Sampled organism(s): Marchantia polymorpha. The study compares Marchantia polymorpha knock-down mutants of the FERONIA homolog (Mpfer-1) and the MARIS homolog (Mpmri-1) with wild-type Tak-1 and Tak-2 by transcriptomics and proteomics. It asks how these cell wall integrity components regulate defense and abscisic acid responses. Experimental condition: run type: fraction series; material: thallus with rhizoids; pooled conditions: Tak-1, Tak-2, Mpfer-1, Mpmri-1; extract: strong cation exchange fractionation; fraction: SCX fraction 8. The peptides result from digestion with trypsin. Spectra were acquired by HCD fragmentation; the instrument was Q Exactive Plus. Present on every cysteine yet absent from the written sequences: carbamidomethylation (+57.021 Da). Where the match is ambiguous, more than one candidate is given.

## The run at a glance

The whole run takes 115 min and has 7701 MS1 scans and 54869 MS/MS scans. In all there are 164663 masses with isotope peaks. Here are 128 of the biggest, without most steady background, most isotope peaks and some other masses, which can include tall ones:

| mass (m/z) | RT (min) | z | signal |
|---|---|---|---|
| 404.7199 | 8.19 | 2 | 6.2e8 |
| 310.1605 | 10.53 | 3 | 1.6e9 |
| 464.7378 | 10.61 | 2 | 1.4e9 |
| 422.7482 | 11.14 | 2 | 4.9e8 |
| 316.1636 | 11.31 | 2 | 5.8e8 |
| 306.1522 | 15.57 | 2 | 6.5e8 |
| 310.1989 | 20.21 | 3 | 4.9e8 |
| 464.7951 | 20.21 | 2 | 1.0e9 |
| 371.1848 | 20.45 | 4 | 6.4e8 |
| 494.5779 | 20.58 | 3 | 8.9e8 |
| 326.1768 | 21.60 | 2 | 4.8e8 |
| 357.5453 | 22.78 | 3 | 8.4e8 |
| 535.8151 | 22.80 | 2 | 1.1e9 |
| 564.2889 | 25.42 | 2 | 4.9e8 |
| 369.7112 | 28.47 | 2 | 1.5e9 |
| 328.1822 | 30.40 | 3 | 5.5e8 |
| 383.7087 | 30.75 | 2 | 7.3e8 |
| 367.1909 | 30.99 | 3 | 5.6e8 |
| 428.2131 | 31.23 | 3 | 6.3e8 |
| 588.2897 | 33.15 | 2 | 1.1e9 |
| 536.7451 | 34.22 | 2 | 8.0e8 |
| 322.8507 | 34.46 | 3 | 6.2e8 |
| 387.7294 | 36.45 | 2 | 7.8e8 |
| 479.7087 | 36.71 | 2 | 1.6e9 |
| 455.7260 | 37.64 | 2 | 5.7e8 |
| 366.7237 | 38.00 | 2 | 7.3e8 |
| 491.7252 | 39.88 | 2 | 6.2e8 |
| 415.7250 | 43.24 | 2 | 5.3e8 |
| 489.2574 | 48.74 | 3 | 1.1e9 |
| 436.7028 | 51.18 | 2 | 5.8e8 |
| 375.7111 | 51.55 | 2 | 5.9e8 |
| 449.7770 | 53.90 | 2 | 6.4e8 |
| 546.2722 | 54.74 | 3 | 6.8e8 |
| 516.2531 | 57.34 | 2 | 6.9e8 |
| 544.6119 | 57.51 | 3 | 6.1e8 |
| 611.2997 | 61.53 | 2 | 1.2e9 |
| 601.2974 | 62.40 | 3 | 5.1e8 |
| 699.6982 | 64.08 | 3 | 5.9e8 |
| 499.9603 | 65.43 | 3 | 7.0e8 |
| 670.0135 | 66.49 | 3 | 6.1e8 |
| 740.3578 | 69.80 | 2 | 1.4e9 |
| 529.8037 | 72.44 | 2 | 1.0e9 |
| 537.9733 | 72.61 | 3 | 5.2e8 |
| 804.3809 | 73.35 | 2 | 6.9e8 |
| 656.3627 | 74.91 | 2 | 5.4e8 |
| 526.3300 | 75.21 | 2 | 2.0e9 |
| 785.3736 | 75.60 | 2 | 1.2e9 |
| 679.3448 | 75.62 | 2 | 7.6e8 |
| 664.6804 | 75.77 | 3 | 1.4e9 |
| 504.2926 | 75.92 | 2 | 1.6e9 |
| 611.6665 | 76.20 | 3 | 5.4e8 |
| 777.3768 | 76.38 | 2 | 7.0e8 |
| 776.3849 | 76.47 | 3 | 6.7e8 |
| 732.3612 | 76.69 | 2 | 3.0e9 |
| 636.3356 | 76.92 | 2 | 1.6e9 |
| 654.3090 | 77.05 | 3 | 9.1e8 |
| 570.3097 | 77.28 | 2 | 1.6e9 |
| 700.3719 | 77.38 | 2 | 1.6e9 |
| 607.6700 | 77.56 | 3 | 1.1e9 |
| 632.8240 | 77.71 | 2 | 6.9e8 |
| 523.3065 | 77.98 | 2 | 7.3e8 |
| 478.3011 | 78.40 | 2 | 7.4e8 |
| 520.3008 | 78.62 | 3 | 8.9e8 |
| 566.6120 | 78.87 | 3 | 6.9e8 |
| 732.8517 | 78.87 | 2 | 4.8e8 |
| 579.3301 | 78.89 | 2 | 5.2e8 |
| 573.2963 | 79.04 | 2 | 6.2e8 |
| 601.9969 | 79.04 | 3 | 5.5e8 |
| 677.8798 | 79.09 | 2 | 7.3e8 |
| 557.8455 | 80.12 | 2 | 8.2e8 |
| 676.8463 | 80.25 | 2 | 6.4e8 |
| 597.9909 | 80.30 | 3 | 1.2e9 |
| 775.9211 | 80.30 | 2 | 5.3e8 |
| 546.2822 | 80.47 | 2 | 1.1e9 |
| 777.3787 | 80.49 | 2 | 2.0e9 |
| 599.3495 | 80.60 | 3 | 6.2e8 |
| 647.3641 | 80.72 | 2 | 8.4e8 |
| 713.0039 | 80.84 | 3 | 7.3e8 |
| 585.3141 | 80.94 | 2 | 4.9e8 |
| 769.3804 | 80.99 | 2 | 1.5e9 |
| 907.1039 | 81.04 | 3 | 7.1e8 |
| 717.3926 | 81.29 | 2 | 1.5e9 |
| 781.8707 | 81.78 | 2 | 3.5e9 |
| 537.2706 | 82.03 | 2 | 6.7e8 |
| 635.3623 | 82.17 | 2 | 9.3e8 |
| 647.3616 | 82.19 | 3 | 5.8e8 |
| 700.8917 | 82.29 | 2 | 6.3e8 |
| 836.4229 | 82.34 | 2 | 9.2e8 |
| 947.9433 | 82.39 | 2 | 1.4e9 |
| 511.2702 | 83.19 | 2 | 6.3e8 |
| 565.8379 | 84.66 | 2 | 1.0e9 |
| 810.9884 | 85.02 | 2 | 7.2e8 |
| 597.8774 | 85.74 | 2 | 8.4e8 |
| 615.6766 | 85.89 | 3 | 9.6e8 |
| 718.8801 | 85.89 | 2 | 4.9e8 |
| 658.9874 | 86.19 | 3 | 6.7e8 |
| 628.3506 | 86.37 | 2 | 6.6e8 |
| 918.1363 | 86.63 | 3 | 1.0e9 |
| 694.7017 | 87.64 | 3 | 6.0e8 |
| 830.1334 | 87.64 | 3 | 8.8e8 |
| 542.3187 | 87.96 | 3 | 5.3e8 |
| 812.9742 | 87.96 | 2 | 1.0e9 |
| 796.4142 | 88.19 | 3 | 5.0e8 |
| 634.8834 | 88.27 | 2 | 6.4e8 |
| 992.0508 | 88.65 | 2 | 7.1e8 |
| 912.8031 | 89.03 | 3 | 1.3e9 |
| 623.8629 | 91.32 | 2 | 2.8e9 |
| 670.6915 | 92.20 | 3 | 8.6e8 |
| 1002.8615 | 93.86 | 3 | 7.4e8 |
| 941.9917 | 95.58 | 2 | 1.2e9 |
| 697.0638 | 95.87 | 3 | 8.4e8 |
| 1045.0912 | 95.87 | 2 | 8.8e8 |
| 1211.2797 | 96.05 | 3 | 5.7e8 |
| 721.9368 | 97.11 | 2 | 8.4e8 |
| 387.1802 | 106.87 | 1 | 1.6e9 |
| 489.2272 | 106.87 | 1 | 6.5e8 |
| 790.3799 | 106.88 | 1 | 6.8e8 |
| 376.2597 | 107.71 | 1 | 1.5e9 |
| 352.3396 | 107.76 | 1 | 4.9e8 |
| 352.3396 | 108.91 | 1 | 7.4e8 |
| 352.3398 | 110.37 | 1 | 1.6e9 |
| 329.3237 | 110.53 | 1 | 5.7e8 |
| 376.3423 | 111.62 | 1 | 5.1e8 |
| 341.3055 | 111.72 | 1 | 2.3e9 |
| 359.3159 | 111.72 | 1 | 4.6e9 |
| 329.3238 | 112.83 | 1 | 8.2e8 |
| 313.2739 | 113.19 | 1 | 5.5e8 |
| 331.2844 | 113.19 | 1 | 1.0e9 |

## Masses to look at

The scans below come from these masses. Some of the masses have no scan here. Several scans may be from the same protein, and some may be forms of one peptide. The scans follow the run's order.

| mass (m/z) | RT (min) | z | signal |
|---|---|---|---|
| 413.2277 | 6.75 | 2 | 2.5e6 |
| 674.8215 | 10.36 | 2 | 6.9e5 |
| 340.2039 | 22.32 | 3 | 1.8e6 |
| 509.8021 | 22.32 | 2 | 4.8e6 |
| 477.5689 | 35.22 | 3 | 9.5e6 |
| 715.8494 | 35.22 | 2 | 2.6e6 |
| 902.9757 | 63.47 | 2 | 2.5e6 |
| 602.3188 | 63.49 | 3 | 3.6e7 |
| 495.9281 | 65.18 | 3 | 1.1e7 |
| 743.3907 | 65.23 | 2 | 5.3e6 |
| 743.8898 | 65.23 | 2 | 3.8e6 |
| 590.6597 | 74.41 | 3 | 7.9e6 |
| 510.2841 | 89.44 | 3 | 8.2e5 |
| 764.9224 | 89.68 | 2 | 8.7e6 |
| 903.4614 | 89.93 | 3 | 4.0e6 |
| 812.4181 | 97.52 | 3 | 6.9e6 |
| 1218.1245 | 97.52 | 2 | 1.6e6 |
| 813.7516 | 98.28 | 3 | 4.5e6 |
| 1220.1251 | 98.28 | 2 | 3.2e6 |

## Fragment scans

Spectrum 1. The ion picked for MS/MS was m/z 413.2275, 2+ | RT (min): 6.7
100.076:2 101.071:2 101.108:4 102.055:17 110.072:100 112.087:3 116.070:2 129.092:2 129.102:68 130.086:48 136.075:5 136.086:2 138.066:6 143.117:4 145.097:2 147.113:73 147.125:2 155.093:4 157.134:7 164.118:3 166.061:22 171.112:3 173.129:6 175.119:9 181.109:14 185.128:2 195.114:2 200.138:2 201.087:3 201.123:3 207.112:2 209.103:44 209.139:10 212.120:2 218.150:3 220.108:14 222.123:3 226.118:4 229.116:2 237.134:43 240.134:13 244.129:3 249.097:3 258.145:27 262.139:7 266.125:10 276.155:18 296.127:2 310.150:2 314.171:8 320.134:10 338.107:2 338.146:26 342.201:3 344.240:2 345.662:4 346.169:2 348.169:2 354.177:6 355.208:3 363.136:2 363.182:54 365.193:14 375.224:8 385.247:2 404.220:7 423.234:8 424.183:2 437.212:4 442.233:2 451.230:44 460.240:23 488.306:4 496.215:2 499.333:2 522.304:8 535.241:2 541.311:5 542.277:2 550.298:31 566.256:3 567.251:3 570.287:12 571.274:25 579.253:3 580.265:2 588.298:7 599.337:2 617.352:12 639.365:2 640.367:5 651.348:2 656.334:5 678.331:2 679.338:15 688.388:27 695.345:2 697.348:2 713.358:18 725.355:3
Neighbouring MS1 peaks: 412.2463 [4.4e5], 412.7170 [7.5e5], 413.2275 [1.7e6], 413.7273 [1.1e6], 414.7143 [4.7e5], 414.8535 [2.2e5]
Assigned peaks:
- 147.11: y1 +K
- 276.16: y2 +E
- 375.22: y3 +V
- 488.31: y4 +I
- 617.35: y5 +E
- 688.39: y6 +A
- 209.10: b2 +HA
- 338.15: b3 +E
- 451.23: b4 +I
- 226.12: b4^2+
- 550.30: b5 +V
- 679.34: b6 +E
- 129.10: y1-18
- 130.09: y1-17
- 258.15: y2-18
- 599.34: y5-18
- 320.13: b3-18
- 181.11: a2
- 310.15: a3
- 423.23: a4
- 522.30: a5
- 651.35: a6
- 404.22: prec-18^2+
- 201.09: AE internal
- 201.12: VE-28 internal
- 229.12: VE internal
- 314.17: AEI internal
- 342.20: EIV internal
- 101.11: immonium K
- 102.06: immonium E
- 110.07: immonium H
Match: HAEIVEK
Assignment confidence: 0.99
Protein: MI domain-containing protein (AXG93_4343s1630, A0A176VVE9)

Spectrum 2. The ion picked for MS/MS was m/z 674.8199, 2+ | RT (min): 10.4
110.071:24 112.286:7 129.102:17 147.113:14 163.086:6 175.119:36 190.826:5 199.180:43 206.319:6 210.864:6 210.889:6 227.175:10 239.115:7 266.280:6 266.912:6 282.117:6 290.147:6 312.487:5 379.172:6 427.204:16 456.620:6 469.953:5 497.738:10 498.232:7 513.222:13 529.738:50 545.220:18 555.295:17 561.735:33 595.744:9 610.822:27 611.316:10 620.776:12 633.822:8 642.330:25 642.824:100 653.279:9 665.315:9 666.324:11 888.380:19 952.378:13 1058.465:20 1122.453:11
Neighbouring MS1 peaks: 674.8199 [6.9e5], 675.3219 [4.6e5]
Assigned peaks:
- 175.12: y1 +R
- 290.15: y2 +D
- 427.20: y3 +H
- 555.30: y4 +K
- 561.74: y9^2+
- 227.18: b2 +LI
- 1058.47: y9-64
- 529.74: y9-64^2+
- 199.18: a2
- 642.82: prec-64^2+
- 110.07: immonium H
Match: LISM(ox)AM(ox)DKHDR
Assignment confidence: 0.70
Other candidates: something unlisted (confidence 0.30)
Protein: MI domain-containing protein (AXG93_4343s1630, A0A176VVE9), if the peptide is right

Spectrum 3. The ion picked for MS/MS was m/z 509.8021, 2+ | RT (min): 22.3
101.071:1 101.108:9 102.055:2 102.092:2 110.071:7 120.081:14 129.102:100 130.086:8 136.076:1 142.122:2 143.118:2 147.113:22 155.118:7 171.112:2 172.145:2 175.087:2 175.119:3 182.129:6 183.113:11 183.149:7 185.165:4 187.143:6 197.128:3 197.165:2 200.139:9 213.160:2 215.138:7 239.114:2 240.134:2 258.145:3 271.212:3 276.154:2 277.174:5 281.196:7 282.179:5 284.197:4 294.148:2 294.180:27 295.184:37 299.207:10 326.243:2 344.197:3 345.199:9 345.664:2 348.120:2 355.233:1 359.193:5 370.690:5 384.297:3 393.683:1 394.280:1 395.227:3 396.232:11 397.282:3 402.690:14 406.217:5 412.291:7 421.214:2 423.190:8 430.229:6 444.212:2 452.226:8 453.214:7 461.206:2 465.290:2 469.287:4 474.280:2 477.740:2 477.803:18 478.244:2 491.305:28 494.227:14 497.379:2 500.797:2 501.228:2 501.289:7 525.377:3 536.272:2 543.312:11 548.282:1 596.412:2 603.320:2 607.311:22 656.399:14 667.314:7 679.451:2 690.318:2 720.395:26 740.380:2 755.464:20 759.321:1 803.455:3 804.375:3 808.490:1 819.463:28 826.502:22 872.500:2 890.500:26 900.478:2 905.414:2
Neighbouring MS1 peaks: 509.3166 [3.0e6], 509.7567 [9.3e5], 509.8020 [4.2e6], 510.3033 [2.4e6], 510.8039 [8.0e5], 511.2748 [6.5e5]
Assigned peaks:
- 147.11: y1 +K
- 276.15: y2 +E
- 423.19: y3 +M(ox)
- 494.23: y4 +A
- 607.31: y5 +L
- 720.40: y6 +I
- 819.46: y7 +V
- 890.50: y8 +A
- 200.14: b2 +KA
- 299.21: b3 +V
- 412.29: b4 +I
- 525.38: b5 +L
- 596.41: b6 +A
- 129.10: y1-18
- 130.09: y1-17
- 258.15: y2-18
- 359.19: y3-64
- 430.23: y4-64
- 543.31: y5-64
- 656.40: y6-64
- 755.46: y7-64
- 826.50: y8-64
- 182.13: b2-18
- 183.11: b2-17
- 281.20: b3-18
- 282.18: b3-17
- 394.28: b4-18
- 679.45: b7-64
- 808.49: b8-64
- 101.11: a1
- 172.15: a2
- 271.21: a3
- 384.30: a4
- 497.38: a5
- 477.80: prec-64^2+
- 500.80: prec-18^2+
- 501.29: prec-17^2+
- 284.20: AVI internal
- 326.24: VIL internal
- 348.12: AM(ox)E internal
- 397.28: AVIL internal
- 461.21: LAM(ox)E internal
- 102.06: immonium E
Match: KAVILAM(ox)EK
Assignment confidence: 0.99
Protein: MI domain-containing protein (AXG93_4343s1630, A0A176VVE9)

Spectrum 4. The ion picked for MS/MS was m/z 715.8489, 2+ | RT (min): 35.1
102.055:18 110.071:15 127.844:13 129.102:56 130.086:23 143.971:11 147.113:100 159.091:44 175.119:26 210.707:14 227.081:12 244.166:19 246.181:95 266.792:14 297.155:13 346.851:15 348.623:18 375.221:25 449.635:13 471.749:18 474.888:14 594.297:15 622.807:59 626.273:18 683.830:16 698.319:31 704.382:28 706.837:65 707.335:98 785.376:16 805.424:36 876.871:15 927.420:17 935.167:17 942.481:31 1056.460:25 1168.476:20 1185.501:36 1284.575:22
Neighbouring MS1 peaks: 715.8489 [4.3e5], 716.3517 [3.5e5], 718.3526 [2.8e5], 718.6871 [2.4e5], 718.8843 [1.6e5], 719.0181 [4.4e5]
Assigned peaks:
- 147.11: y1 +K
- 246.18: y2 +V
- 375.22: y3 +E
- 704.38: y6 +TVE
- 805.42: y7 +T
- 942.48: y8 +H
- 471.75: y8^2+
- 594.30: y11^2+ +GST
- 622.81: y12^2+ +G
- 626.27: b6
- 927.42: b9 +TTV
- 1056.46: b10 +E
- 1185.50: b11 +E
- 1284.58: b12 +V
- 129.10: y1-18
- 130.09: y1-17
- 706.84: prec-18^2+
- 707.34: prec-17^2+
- 102.06: immonium E
- 110.07: immonium H
- 159.09: immonium W
Match: WGGSTHTTVEEVK
Assignment confidence: 0.99
Protein: MI domain-containing protein (AXG93_4343s1630, A0A176VVE9)

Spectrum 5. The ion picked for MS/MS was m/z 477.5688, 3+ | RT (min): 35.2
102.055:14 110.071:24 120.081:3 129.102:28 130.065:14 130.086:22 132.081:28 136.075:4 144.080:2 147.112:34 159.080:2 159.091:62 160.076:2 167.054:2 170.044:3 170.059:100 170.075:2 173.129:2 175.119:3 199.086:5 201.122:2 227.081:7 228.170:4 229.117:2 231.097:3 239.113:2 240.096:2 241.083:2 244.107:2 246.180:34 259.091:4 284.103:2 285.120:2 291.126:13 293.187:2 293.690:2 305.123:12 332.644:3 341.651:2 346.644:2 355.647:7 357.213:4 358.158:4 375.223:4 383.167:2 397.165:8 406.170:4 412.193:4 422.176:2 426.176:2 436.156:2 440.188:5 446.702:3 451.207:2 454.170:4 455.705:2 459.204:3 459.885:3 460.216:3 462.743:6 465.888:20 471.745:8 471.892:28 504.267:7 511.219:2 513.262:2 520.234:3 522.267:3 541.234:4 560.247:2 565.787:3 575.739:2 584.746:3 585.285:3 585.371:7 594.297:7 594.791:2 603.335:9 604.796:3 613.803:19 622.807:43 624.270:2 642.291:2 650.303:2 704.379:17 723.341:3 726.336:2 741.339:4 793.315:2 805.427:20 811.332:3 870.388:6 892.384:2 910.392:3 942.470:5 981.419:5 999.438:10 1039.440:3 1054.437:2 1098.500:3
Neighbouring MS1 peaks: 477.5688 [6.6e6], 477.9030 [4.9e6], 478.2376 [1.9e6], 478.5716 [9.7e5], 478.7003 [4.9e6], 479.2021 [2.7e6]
The same neutral mass as scan 4, at another charge and at about the same time. Recurring here: that scan's y1, y2, y3, y6, y7, y8^2+, y11^2+ and y12^2+.
Assigned peaks:
- 147.11: y1 +K
- 246.18: y2 +V
- 375.22: y3 +E
- 504.27: y4 +E
- 603.34: y5 +V
- 704.38: y6 +T
- 805.43: y7 +T
- 471.75: y8^2+ +H
- 522.27: y9^2+ +T
- 565.79: y10^2+ +S
- 594.30: y11^2+ +G
- 622.81: y12^2+ +G
- 244.11: b2 +WG
- 129.10: y1-18
- 130.09: y1-17
- 228.17: y2-18
- 357.21: y3-18
- 462.74: y8-18^2+
- 513.26: y9-18^2+
- 613.80: y12-18^2+
- 471.89: prec-17^3+
- 173.13: TV-28 internal
- 201.12: TV internal
- 229.12: VE internal
- 231.10: EE-28 internal
- 239.11: TH internal
- 241.08: EE-18 internal
- 259.09: EE internal
- 358.16: VEE internal
- 383.17: GSTH internal
- 459.20: TVEE internal
- 102.06: immonium E
- 110.07: immonium H
- 159.09: immonium W
Match: WGGSTHTTVEEVK
Assignment confidence: 0.99
Protein: MI domain-containing protein (AXG93_4343s1630, A0A176VVE9)

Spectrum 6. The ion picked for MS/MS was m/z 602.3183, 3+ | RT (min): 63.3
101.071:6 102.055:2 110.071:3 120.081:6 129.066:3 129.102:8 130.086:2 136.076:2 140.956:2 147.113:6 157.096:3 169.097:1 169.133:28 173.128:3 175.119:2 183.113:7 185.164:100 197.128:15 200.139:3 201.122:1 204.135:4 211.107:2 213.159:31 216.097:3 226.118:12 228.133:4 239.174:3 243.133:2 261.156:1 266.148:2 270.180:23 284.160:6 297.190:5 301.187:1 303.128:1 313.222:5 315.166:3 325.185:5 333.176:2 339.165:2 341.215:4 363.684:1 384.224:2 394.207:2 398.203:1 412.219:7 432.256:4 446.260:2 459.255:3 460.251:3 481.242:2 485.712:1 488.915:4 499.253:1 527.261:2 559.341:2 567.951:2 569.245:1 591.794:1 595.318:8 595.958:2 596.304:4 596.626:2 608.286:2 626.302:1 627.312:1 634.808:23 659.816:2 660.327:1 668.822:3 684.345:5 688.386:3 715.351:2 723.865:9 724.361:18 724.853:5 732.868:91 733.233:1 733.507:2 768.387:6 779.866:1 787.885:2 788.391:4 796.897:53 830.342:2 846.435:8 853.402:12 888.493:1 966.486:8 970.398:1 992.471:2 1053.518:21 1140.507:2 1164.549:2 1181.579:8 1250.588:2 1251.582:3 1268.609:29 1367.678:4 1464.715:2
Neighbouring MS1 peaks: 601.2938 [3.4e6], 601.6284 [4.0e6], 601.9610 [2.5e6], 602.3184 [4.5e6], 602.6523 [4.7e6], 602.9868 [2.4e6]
Assigned peaks:
- 147.11: y1 +K
- 432.26: y3 +RE
- 595.32: y4 +Y
- 724.36: y5 +E
- 853.40: y6 +E
- 966.49: y7 +L
- 1053.52: y8 +S
- 527.26: y8^2+
- 1181.58: y9 +Q
- 1268.61: y10 +S
- 634.81: y10^2+
- 1367.68: y11 +V
- 684.35: y11^2+
- 732.87: y12^2+ +P
- 768.39: y13^2+ +A
- 796.90: y14^2+ +G
- 846.44: y15^2+ +V
- 213.16: b2 +LV
- 270.18: b3 +G
- 341.22: b4 +A
- 129.10: y1-18
- 130.09: y1-17
- 1164.55: y9-17
- 1250.59: y10-18
- 1251.58: y10-17
- 723.87: y12-18^2+
- 787.89: y14-18^2+
- 788.39: y14-17^2+
- 185.16: a2
- 313.22: a4
- 129.07: GA internal
- 157.10: VG internal
- 169.10: AP internal
- 169.13: PV-28 internal
- 173.13: SL-28 internal
- 183.11: SL-18 internal
- 197.13: PV internal
- 201.12: SL internal
- 216.10: SQ internal
- 226.12: GAP internal
- 228.13: VGA internal
- 243.13: LE internal
- 266.15: PVS-18 internal
- 284.16: PVS internal
- 303.13: SQS internal
- 315.17: VSQ internal
- 325.19: VGAP internal
- 412.22: PVSQ internal
- 499.25: PVSQS internal
- 101.07: immonium Q
- 102.06: immonium E
- 136.08: immonium Y
Match: LVGAPVSQSLEEYREK
Assignment confidence: 0.99
Protein: MI domain-containing protein (AXG93_4343s1630, A0A176VVE9)

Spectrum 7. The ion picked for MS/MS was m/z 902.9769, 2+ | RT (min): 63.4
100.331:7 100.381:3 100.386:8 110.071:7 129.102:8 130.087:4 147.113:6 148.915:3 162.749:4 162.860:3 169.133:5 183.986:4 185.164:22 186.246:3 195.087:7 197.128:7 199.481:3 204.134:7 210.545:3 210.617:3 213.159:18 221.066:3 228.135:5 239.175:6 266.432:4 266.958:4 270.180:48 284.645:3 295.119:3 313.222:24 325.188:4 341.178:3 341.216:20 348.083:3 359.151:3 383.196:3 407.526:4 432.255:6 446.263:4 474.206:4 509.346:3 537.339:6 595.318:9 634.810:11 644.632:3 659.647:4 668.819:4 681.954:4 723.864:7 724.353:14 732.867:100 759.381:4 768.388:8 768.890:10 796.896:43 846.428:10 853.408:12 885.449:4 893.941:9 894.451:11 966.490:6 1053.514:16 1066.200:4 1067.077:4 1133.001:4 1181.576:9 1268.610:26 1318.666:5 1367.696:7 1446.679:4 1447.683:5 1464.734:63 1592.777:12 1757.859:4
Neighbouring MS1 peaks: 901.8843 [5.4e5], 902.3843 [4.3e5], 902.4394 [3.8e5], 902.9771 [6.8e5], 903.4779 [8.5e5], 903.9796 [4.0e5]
The same neutral mass as scan 6, at another charge and at about the same time. Recurring here: that scan's y9, y10, y10^2+, y11, y12^2+, y13^2+, y14^2+ and y15^2+.
Assigned peaks:
- 147.11: y1 +K
- 432.26: y3 +RE
- 595.32: y4 +Y
- 724.35: y5 +E
- 853.41: y6 +E
- 966.49: y7 +L
- 1053.51: y8 +S
- 1181.58: y9 +Q
- 1268.61: y10 +S
- 634.81: y10^2+
- 1367.70: y11 +V
- 1464.73: y12 +P
- 732.87: y12^2+
- 768.39: y13^2+ +A
- 1592.78: y14 +G
- 796.90: y14^2+
- 846.43: y15^2+ +V
- 213.16: b2 +LV
- 270.18: b3 +G
- 341.22: b4 +A
- 537.34: b6 +PV
- 129.10: y1-18
- 130.09: y1-17
- 1447.68: y12-17
- 723.86: y12-18^2+
- 759.38: y13-18^2+
- 185.16: a2
- 313.22: a4
- 509.35: a6
- 894.45: prec-17^2+
- 169.13: PV-28 internal
- 197.13: PV internal
- 228.14: VGA internal
- 325.19: VGAP internal
- 768.89: y13^2+ isotope
Match: LVGAPVSQSLEEYREK
Assignment confidence: 0.99
Protein: MI domain-containing protein (AXG93_4343s1630, A0A176VVE9)

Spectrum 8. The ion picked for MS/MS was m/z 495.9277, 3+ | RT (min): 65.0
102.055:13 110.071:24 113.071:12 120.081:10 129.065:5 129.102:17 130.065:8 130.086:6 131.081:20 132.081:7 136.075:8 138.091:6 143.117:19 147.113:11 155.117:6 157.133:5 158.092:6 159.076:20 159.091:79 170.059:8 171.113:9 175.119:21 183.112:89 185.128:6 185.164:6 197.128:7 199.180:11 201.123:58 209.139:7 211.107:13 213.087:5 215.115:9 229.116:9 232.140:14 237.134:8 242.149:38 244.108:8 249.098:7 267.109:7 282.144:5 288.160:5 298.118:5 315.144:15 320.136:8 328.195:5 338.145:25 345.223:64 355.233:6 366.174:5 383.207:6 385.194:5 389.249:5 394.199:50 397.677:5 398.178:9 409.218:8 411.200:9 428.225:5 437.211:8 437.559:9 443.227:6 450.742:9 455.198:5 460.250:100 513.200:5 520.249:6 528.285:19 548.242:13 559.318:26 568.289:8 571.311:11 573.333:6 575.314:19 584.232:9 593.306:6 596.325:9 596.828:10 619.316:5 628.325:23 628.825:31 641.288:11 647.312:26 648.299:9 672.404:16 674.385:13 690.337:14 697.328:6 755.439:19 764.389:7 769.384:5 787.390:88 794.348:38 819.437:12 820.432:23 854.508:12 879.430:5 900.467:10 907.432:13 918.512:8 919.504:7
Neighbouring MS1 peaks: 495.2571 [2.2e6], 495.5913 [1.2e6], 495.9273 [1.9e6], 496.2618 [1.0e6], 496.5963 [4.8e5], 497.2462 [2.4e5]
Assigned peaks:
- 147.11: y1 +K
- 389.25: y3 +NK
- 575.31: y5 +GE
- 288.16: y5^2+
- 690.34: y6 +D
- 787.39: y7 +P
- 394.20: y7^2+
- 900.47: y8 +L
- 450.74: y8^2+
- 571.31: y11^2+ +GAL
- 159.08: b2 +GT
- 129.10: y1-18
- 130.09: y1-17
- 769.38: y7-18
- 385.19: y7-18^2+
- 455.20: b5-18
- 568.29: b6-18
- 131.08: a2
- 242.15: GAL internal
- 315.14: WGA internal
- 355.23: GALL internal
- 428.23: WGAL internal
- 641.29: PDGENK internal
- 102.06: immonium E
- 159.09: immonium W
Match: GTWGALLPDGENKK
Assignment confidence: 0.99
Protein: MI domain-containing protein (AXG93_4343s1630, A0A176VVE9)

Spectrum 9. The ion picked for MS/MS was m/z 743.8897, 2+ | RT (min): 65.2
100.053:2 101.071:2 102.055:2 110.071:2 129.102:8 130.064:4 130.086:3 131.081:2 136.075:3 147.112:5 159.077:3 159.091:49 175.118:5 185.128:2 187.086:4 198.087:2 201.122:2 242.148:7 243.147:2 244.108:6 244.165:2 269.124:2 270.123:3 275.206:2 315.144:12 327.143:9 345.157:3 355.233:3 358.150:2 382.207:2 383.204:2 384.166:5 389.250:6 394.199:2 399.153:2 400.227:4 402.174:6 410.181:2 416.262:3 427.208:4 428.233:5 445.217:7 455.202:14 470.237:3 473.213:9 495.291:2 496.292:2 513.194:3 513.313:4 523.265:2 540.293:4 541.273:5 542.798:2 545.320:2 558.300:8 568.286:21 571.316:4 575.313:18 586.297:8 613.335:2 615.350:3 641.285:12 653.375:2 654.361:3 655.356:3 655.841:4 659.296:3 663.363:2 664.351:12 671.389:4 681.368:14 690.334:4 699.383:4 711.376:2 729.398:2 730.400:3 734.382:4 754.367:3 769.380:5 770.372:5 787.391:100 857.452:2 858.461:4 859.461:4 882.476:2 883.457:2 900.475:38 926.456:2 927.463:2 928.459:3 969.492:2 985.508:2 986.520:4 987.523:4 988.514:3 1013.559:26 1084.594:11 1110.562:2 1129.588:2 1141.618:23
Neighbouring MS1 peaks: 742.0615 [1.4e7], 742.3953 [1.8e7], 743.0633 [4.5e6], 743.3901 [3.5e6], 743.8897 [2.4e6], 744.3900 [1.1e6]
Assigned peaks:
- 147.11: y1 +K
- 275.21: y2 +K
- 389.25: y3 +N
- 575.31: y5 +GE
- 690.33: y6 +D
- 787.39: y7 +P
- 394.20: y7^2+
- 900.48: y8 +L
- 1013.56: y9 +L
- 1084.59: y10 +A
- 542.80: y10^2+
- 1141.62: y11 +G
- 571.32: y11^2+
- 664.35: y12^2+ +W
- 159.08: b2 +GT
- 345.16: b3 +W
- 402.17: b4 +G
- 473.21: b5 +A
- 586.30: b6 +L
- 699.38: b7 +L
- 129.10: y1-18
- 130.09: y1-17
- 769.38: y7-18
- 770.37: y7-17
- 883.46: y8-17
- 655.84: y12-17^2+
- 327.14: b3-18
- 384.17: b4-18
- 455.20: b5-18
- 568.29: b6-18
- 681.37: b7-18
- 131.08: a2
- 445.22: a5
- 558.30: a6
- 671.39: a7
- 734.38: prec-18^2+
- 185.13: AL internal
- 242.15: GAL internal
- 243.15: NK internal
- 244.11: WG internal
- 315.14: WGA internal
- 355.23: GALL internal
- 513.19: PDGEN internal
- 641.29: PDGENK internal
- 102.06: immonium E
- 159.09: immonium W
Match: GTWGALLPDGENKK with an M+1 precursor
Assignment confidence: 0.99
Protein: MI domain-containing protein (AXG93_4343s1630, A0A176VVE9)

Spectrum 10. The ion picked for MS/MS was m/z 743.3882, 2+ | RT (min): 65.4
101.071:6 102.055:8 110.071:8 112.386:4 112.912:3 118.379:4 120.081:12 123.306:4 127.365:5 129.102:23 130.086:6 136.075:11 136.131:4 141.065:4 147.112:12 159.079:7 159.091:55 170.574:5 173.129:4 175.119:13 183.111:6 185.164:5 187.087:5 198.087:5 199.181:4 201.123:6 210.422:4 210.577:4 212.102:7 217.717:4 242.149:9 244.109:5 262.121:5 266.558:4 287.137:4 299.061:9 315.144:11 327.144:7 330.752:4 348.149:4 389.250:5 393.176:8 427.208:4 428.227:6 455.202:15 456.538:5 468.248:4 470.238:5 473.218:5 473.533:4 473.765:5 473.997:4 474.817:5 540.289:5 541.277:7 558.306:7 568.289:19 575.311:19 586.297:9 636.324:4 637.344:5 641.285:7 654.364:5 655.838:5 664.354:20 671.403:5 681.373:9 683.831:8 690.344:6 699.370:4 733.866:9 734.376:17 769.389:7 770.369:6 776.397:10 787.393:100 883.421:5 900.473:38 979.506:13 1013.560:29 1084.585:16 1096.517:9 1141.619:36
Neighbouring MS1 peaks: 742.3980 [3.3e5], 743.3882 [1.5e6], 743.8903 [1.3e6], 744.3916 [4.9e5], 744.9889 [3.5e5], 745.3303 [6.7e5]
Same neutral mass as scan 8, at another charge and at about the same time. Shared peaks include scan 8's b2, y1, y3, y5, y6, y7 and y8.
Assigned peaks:
- 147.11: y1 +K
- 389.25: y3 +NK
- 575.31: y5 +GE
- 690.34: y6 +D
- 787.39: y7 +P
- 900.47: y8 +L
- 1013.56: y9 +L
- 1084.59: y10 +A
- 1141.62: y11 +G
- 664.35: y12^2+ +W
- 159.08: b2 +GT
- 473.22: b5 +WGA
- 586.30: b6 +L
- 699.37: b7 +L
- 129.10: y1-18
- 130.09: y1-17
- 769.39: y7-18
- 770.37: y7-17
- 655.84: y12-17^2+
- 141.07: b2-18
- 327.14: b3-18
- 455.20: b5-18
- 568.29: b6-18
- 681.37: b7-18
- 558.31: a6
- 734.38: prec-18^2+
- 242.15: GAL internal
- 244.11: WG internal
- 315.14: WGA internal
- 428.23: WGAL internal
- 641.29: PDGENK internal
- 102.06: immonium E
- 159.09: immonium W
Match: GTWGALLPDGENKK
Assignment confidence: 0.99
Protein: MI domain-containing protein (AXG93_4343s1630, A0A176VVE9)

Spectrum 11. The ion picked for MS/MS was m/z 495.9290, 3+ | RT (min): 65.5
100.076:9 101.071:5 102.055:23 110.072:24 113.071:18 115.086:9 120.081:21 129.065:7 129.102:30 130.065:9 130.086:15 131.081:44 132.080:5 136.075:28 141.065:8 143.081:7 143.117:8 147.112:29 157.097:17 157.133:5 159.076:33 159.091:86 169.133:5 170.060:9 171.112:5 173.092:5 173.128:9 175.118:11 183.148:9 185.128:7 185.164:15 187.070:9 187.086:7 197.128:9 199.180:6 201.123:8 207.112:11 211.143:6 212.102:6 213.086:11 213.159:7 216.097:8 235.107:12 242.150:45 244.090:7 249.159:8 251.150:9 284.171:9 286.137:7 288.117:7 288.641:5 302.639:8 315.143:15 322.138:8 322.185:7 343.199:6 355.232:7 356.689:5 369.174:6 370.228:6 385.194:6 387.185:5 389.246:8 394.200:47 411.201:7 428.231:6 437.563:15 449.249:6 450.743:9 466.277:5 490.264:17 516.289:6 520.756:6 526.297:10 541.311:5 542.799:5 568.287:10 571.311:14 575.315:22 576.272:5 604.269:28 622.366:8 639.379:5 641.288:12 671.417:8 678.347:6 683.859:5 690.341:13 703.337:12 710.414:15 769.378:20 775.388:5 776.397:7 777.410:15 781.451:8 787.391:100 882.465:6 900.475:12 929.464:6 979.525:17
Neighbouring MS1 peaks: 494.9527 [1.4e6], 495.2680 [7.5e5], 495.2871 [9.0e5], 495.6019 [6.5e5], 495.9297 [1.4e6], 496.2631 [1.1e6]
The same neutral mass as scan 10, in a different charge state and at about the same time. Recurring here: that scan's b2, y1, y3, y5, y6, y7 and y8.
Assigned peaks:
- 147.11: y1 +K
- 389.25: y3 +NK
- 575.32: y5 +GE
- 690.34: y6 +D
- 787.39: y7 +P
- 394.20: y7^2+
- 900.48: y8 +L
- 450.74: y8^2+
- 542.80: y10^2+ +AL
- 571.31: y11^2+ +G
- 159.08: b2 +GT
- 129.10: y1-18
- 130.09: y1-17
- 769.38: y7-18
- 385.19: y7-18^2+
- 882.47: y8-18
- 141.07: b2-18
- 568.29: b6-18
- 131.08: a2
- 242.15: GAL internal
- 315.14: WGA internal
- 355.23: GALL internal
- 428.23: WGAL internal
- 641.29: PDGENK internal
- 102.06: immonium E
- 159.09: immonium W
Match: GTWGALLPDGENKK
Assignment confidence: 0.99
Protein: MI domain-containing protein (AXG93_4343s1630, A0A176VVE9)

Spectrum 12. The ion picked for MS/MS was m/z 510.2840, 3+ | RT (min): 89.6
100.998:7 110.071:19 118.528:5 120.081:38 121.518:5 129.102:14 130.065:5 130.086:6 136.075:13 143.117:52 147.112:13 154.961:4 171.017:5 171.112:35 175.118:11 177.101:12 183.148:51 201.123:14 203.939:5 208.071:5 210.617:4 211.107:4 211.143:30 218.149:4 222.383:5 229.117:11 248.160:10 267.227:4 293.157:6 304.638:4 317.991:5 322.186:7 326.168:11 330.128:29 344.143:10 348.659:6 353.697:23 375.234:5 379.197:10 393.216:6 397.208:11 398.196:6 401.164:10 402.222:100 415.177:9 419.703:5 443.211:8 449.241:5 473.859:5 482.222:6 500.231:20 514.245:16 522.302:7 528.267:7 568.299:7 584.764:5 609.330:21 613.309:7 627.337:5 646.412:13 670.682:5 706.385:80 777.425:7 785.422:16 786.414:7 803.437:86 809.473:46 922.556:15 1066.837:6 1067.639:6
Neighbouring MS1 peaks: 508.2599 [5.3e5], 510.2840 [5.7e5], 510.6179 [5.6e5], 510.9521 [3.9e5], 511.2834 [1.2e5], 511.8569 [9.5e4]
Assigned peaks:
- 175.12: y1 +R
- 375.23: y3 +LS
- 522.30: y4 +F
- 609.33: y5 +S
- 706.39: y6 +P
- 353.70: y6^2+
- 803.44: y7 +P
- 402.22: y7^2+
- 171.11: b2 +AV
- 500.23: b5 +VDD
- 785.42: y7-18
- 786.41: y7-17
- 393.22: y7-18^2+
- 482.22: b5-18
- 143.12: a2
- 183.15: LP-28 internal
- 201.12: LS internal
- 211.14: LP internal
- 229.12: DI internal
- 330.13: VDD internal
- 344.14: DDI internal
- 443.21: VDDI internal
- 120.08: immonium F
Match: AVVDDILPPSFLSR
Assignment confidence: 0.99
Protein: MI domain-containing protein (AXG93_4343s1630, A0A176VVE9)

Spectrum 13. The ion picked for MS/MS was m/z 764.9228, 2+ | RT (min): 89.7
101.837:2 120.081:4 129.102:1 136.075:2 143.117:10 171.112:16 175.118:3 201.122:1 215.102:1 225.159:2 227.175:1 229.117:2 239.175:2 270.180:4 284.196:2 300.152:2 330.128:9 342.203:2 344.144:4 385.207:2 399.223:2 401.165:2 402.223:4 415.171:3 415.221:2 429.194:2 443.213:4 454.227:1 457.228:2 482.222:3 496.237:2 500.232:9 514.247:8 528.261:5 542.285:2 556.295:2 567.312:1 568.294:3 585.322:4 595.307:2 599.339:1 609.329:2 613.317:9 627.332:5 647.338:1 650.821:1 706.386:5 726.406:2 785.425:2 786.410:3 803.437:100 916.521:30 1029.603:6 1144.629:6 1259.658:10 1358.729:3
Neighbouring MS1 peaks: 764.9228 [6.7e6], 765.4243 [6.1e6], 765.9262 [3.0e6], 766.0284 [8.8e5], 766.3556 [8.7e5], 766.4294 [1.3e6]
Same neutral mass as scan 12, at another charge and at about the same time. Recurring here: scan 12's b2, b5, y1, y5, y6, y7 and y7^2+.
Assigned peaks:
- 175.12: y1 +R
- 609.33: y5
- 706.39: y6 +P
- 803.44: y7 +P
- 402.22: y7^2+
- 916.52: y8 +L
- 1029.60: y9 +I
- 1144.63: y10 +D
- 1259.66: y11 +D
- 1358.73: y12 +V
- 171.11: b2 +AV
- 270.18: b3 +V
- 385.21: b4 +D
- 500.23: b5 +D
- 613.32: b6 +I
- 726.41: b7 +L
- 785.43: y7-18
- 786.41: y7-17
- 482.22: b5-18
- 595.31: b6-18
- 143.12: a2
- 585.32: a6
- 201.12: LS internal
- 215.10: VD internal
- 227.18: IL internal
- 229.12: DI internal
- 330.13: VDD internal
- 342.20: DIL internal
- 344.14: DDI internal
- 429.19: VVDD internal
- 443.21: VDDI internal
- 457.23: DDIL internal
- 120.08: immonium F
Match: AVVDDILPPSFLSR
Assignment confidence: 0.99
Protein: MI domain-containing protein (AXG93_4343s1630, A0A176VVE9)

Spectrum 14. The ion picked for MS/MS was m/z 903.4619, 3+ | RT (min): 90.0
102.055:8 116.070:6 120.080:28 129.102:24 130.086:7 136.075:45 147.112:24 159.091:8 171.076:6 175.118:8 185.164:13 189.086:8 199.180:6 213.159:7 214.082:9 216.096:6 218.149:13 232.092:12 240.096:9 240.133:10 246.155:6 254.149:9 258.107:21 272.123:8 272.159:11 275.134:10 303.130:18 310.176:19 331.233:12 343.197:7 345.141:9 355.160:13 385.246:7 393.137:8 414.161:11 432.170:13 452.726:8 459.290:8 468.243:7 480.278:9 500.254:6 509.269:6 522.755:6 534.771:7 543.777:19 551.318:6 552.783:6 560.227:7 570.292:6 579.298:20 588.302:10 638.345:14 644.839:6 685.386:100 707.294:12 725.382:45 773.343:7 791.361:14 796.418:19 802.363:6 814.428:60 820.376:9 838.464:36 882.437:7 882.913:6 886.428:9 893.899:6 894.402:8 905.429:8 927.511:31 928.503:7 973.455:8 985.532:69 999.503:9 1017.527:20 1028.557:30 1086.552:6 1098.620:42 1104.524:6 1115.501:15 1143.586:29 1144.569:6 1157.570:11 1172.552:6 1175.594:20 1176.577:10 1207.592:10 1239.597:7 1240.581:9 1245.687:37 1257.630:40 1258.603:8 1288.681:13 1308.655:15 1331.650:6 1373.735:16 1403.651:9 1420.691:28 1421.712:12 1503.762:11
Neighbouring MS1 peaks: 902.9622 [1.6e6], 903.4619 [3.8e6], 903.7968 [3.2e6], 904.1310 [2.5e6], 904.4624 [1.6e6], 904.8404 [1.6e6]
Assigned peaks:
- 147.11: y1 +K
- 218.15: y2 +A
- 331.23: y3 +L
- 459.29: y4 +Q
- 685.39: y6 +PE
- 343.20: y6^2+
- 814.43: y7 +E
- 927.51: y8 +I
- 1028.56: y9 +T
- 1143.59: y10 +D
- 1257.63: y11 +N
- 1420.69: y12 +Y
- 303.13: b5^2+
- 791.36: b7 +SV
- 452.73: b8^2+ +L
- 1017.53: b9 +I
- 509.27: b9^2+
- 552.78: b10^2+ +S
- 1175.59: b11 +A
- 588.30: b11^2+
- 1288.68: b12 +L
- 644.84: b12^2+
- 129.10: y1-18
- 130.09: y1-17
- 796.42: y7-18
- 240.13: b2-18
- 773.34: b7-18
- 886.43: b8-18
- 1086.55: b10-18
- 543.78: b10-18^2+
- 579.30: b11-18^2+
- 882.91: b16-17^2+
- 102.06: a1
- 185.16: VL-28 internal
- 213.16: VL internal
- 240.10: EQ-18 internal
- 254.15: ISA-18 internal
- 258.11: EQ internal
- 272.16: ISA internal
- 355.16: PEQ internal
- 385.25: LISA internal
- 393.14: YND internal
- 468.24: PEQL internal
- 136.08: immonium Y
Match: EKEM(ox)ASVLISALYNDTIEPEQLAK
Assignment confidence: 0.99
Protein: MI domain-containing protein (AXG93_4343s1630, A0A176VVE9)

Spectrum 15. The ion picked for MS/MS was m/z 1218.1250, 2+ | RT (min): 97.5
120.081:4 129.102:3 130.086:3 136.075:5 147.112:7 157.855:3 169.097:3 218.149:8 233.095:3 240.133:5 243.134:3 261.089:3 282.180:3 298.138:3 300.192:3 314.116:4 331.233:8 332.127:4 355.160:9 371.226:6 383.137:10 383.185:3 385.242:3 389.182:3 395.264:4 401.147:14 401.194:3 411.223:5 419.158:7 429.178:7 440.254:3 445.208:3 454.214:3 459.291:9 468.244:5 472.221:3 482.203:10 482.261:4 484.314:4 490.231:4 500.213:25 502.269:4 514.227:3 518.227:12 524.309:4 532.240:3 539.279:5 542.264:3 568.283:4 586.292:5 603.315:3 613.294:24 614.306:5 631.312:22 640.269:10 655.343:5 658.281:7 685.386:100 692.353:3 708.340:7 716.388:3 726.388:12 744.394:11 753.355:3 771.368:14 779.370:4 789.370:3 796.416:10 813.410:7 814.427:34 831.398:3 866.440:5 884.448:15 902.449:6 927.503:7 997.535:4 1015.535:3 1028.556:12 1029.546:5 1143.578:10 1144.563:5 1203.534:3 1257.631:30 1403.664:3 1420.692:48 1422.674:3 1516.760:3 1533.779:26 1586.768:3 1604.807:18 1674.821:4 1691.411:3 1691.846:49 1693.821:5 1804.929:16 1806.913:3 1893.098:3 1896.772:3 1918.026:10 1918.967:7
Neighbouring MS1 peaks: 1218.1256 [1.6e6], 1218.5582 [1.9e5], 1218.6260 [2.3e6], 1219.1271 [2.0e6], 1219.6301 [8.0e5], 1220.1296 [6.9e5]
Against scan 14, this peptide measures about 273.13 Da lighter. Shared peaks include scan 14's y3, y4, y6, y7, y9, y10, y11 and y12. Moved by the same mass: scan 14's b7 to 518.23 (b5 here), b9 to 744.39 (b7 here).
Assigned peaks:
- 147.11: y1 +K
- 218.15: y2 +A
- 331.23: y3 +L
- 459.29: y4 +Q
- 685.39: y6 +PE
- 814.43: y7 +E
- 1028.56: y9 +TI
- 1143.58: y10 +D
- 1257.63: y11 +N
- 1420.69: y12 +Y
- 1533.78: y13 +L
- 1604.81: y14 +A
- 1691.85: y15 +S
- 1804.93: y16 +I
- 1918.03: y17 +L
- 261.09: b2 +EM
- 332.13: b3 +A
- 419.16: b4 +S
- 518.23: b5 +V
- 631.31: b6 +L
- 744.39: b7 +I
- 129.10: y1-18
- 130.09: y1-17
- 796.42: y7-18
- 1403.66: y12-17
- 1516.76: y13-17
- 1674.82: y15-17
- 314.12: b3-18
- 401.15: b4-18
- 500.21: b5-18
- 613.29: b6-18
- 726.39: b7-18
- 813.41: b8-18
- 884.45: b9-18
- 997.54: b10-18
- 233.10: a2
- 490.23: a5
- 603.32: a6
- 243.13: IE internal
- 282.18: SVL-18 internal
- 300.19: SVL internal
- 355.16: PEQ internal
- 371.23: ASVL internal
- 385.24: LISA internal
- 389.18: MASV internal
- 468.24: PEQL internal
- 539.28: PEQLA internal
- 136.08: immonium Y
Match: EMASVLISALYNDTIEPEQLAK
Assignment confidence: 0.99
Protein: MI domain-containing protein (AXG93_4343s1630, A0A176VVE9)

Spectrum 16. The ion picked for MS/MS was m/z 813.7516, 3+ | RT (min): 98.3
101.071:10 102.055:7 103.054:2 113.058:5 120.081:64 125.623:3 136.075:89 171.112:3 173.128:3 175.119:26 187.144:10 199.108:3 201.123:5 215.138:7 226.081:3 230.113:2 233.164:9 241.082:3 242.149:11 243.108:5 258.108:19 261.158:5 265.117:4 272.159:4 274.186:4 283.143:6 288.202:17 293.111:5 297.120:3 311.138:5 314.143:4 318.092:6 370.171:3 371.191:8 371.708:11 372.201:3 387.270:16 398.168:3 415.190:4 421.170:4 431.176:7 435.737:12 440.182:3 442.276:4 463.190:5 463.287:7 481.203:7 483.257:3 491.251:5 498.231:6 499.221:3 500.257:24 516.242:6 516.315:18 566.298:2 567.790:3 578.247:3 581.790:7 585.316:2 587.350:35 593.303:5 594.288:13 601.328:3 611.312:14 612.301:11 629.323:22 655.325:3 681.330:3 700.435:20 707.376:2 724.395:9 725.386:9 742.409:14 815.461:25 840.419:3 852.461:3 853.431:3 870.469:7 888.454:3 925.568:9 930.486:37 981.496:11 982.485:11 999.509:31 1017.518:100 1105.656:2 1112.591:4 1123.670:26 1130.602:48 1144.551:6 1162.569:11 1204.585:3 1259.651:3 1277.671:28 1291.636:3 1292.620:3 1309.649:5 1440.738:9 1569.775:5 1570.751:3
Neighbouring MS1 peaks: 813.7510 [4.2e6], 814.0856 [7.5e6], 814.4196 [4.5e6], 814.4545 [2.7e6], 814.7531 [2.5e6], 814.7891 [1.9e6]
Assigned peaks:
- 175.12: y1 +R
- 288.20: y2 +I
- 387.27: y3 +V
- 516.32: y4 +E
- 587.35: y5 +A
- 700.44: y6 +I
- 815.46: y7 +D
- 930.49: y8 +D
- 1017.52: y9 +S
- 1130.60: y10 +L
- 1277.67: y11 +F
- 1440.74: y12 +Y
- 1569.78: y13 +E
- 243.11: b2 +QN
- 314.14: b3 +A
- 415.19: b4 +T
- 516.24: b5 +T
- 629.32: b6 +I
- 742.41: b7 +I
- 870.47: b8 +Q
- 999.51: b9 +E
- 1162.57: b10 +Y
- 1309.65: b11 +F
- 500.26: y9-18^2+
- 1112.59: y10-18
- 1259.65: y11-18
- 840.42: y14-18^2+
- 226.08: b2-17
- 297.12: b3-17
- 398.17: b4-17
- 498.23: b5-18
- 611.31: b6-18
- 612.30: b6-17
- 724.40: b7-18
- 725.39: b7-17
- 852.46: b8-18
- 981.50: b9-18
- 982.49: b9-17
- 1144.55: b10-18
- 1291.64: b11-18
- 1292.62: b11-17
- 101.07: a1
- 601.33: a6
- 173.13: LS-28 internal
- 187.14: TI-28 internal
- 201.12: LS internal
- 215.14: TI internal
- 230.11: QE-28 internal
- 233.16: FL-28 internal
- 242.15: IQ internal
- 258.11: QE internal
- 261.16: FL internal
- 265.12: EY-28 internal
- 283.14: YF-28 internal
- 293.11: EY internal
- 311.14: YF internal
- 318.09: SDD internal
- 371.19: IQE internal
- 421.17: QEY internal
- 431.18: LSDD internal
- 440.18: EYF internal
- 102.06: immonium E
- 120.08: immonium F
- 136.08: immonium Y
Match: QNATTIIQEYFLSDDIAEVIR
Assignment confidence: 0.99
Protein: MI domain-containing protein (AXG93_4343s1630, A0A176VVE9)

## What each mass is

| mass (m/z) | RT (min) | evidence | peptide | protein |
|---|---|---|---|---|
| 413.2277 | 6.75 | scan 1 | HAEIVEK | MI domain-containing protein (A0A176VVE9) |
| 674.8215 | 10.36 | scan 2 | LISM(ox)AM(ox)DKHDR (uncertain) | MI domain-containing protein (A0A176VVE9), if the peptide is right |
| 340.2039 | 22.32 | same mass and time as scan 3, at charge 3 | KAVILAM(ox)EK | MI domain-containing protein (A0A176VVE9) |
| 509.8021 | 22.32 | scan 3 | KAVILAM(ox)EK | MI domain-containing protein (A0A176VVE9) |
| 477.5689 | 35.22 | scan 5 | WGGSTHTTVEEVK | MI domain-containing protein (A0A176VVE9) |
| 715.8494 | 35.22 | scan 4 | WGGSTHTTVEEVK | MI domain-containing protein (A0A176VVE9) |
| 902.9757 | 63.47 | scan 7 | LVGAPVSQSLEEYREK | MI domain-containing protein (A0A176VVE9) |
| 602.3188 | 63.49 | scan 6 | LVGAPVSQSLEEYREK | MI domain-containing protein (A0A176VVE9) |
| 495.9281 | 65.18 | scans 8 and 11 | GTWGALLPDGENKK | MI domain-containing protein (A0A176VVE9) |
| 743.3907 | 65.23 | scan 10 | GTWGALLPDGENKK | MI domain-containing protein (A0A176VVE9) |
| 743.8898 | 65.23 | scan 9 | GTWGALLPDGENKK with an M+1 precursor | MI domain-containing protein (A0A176VVE9) |
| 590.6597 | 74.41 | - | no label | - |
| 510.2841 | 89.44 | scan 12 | AVVDDILPPSFLSR | MI domain-containing protein (A0A176VVE9) |
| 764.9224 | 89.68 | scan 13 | AVVDDILPPSFLSR | MI domain-containing protein (A0A176VVE9) |
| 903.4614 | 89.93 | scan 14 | EKEM(ox)ASVLISALYNDTIEPEQLAK | MI domain-containing protein (A0A176VVE9) |
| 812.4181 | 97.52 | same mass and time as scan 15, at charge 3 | EMASVLISALYNDTIEPEQLAK | MI domain-containing protein (A0A176VVE9) |
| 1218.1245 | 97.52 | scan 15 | EMASVLISALYNDTIEPEQLAK | MI domain-containing protein (A0A176VVE9) |
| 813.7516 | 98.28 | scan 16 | QNATTIIQEYFLSDDIAEVIR | MI domain-containing protein (A0A176VVE9) |
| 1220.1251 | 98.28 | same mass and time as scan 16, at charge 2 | QNATTIIQEYFLSDDIAEVIR | MI domain-containing protein (A0A176VVE9) |

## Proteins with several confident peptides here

- Scans 1, 3, 4, 5, 6, 7, 8, 9, 10, 11, 12, 13, 14, 15 and 16: 9 peptides of MI domain-containing protein (AXG93_4343s1630, A0A176VVE9). These scans cover residues 79-92, 110-125, 173-196, 226-239, 267-273, 275-287, 325-333 and 423-443 of its 711 residues. Scan 2 may belong here too.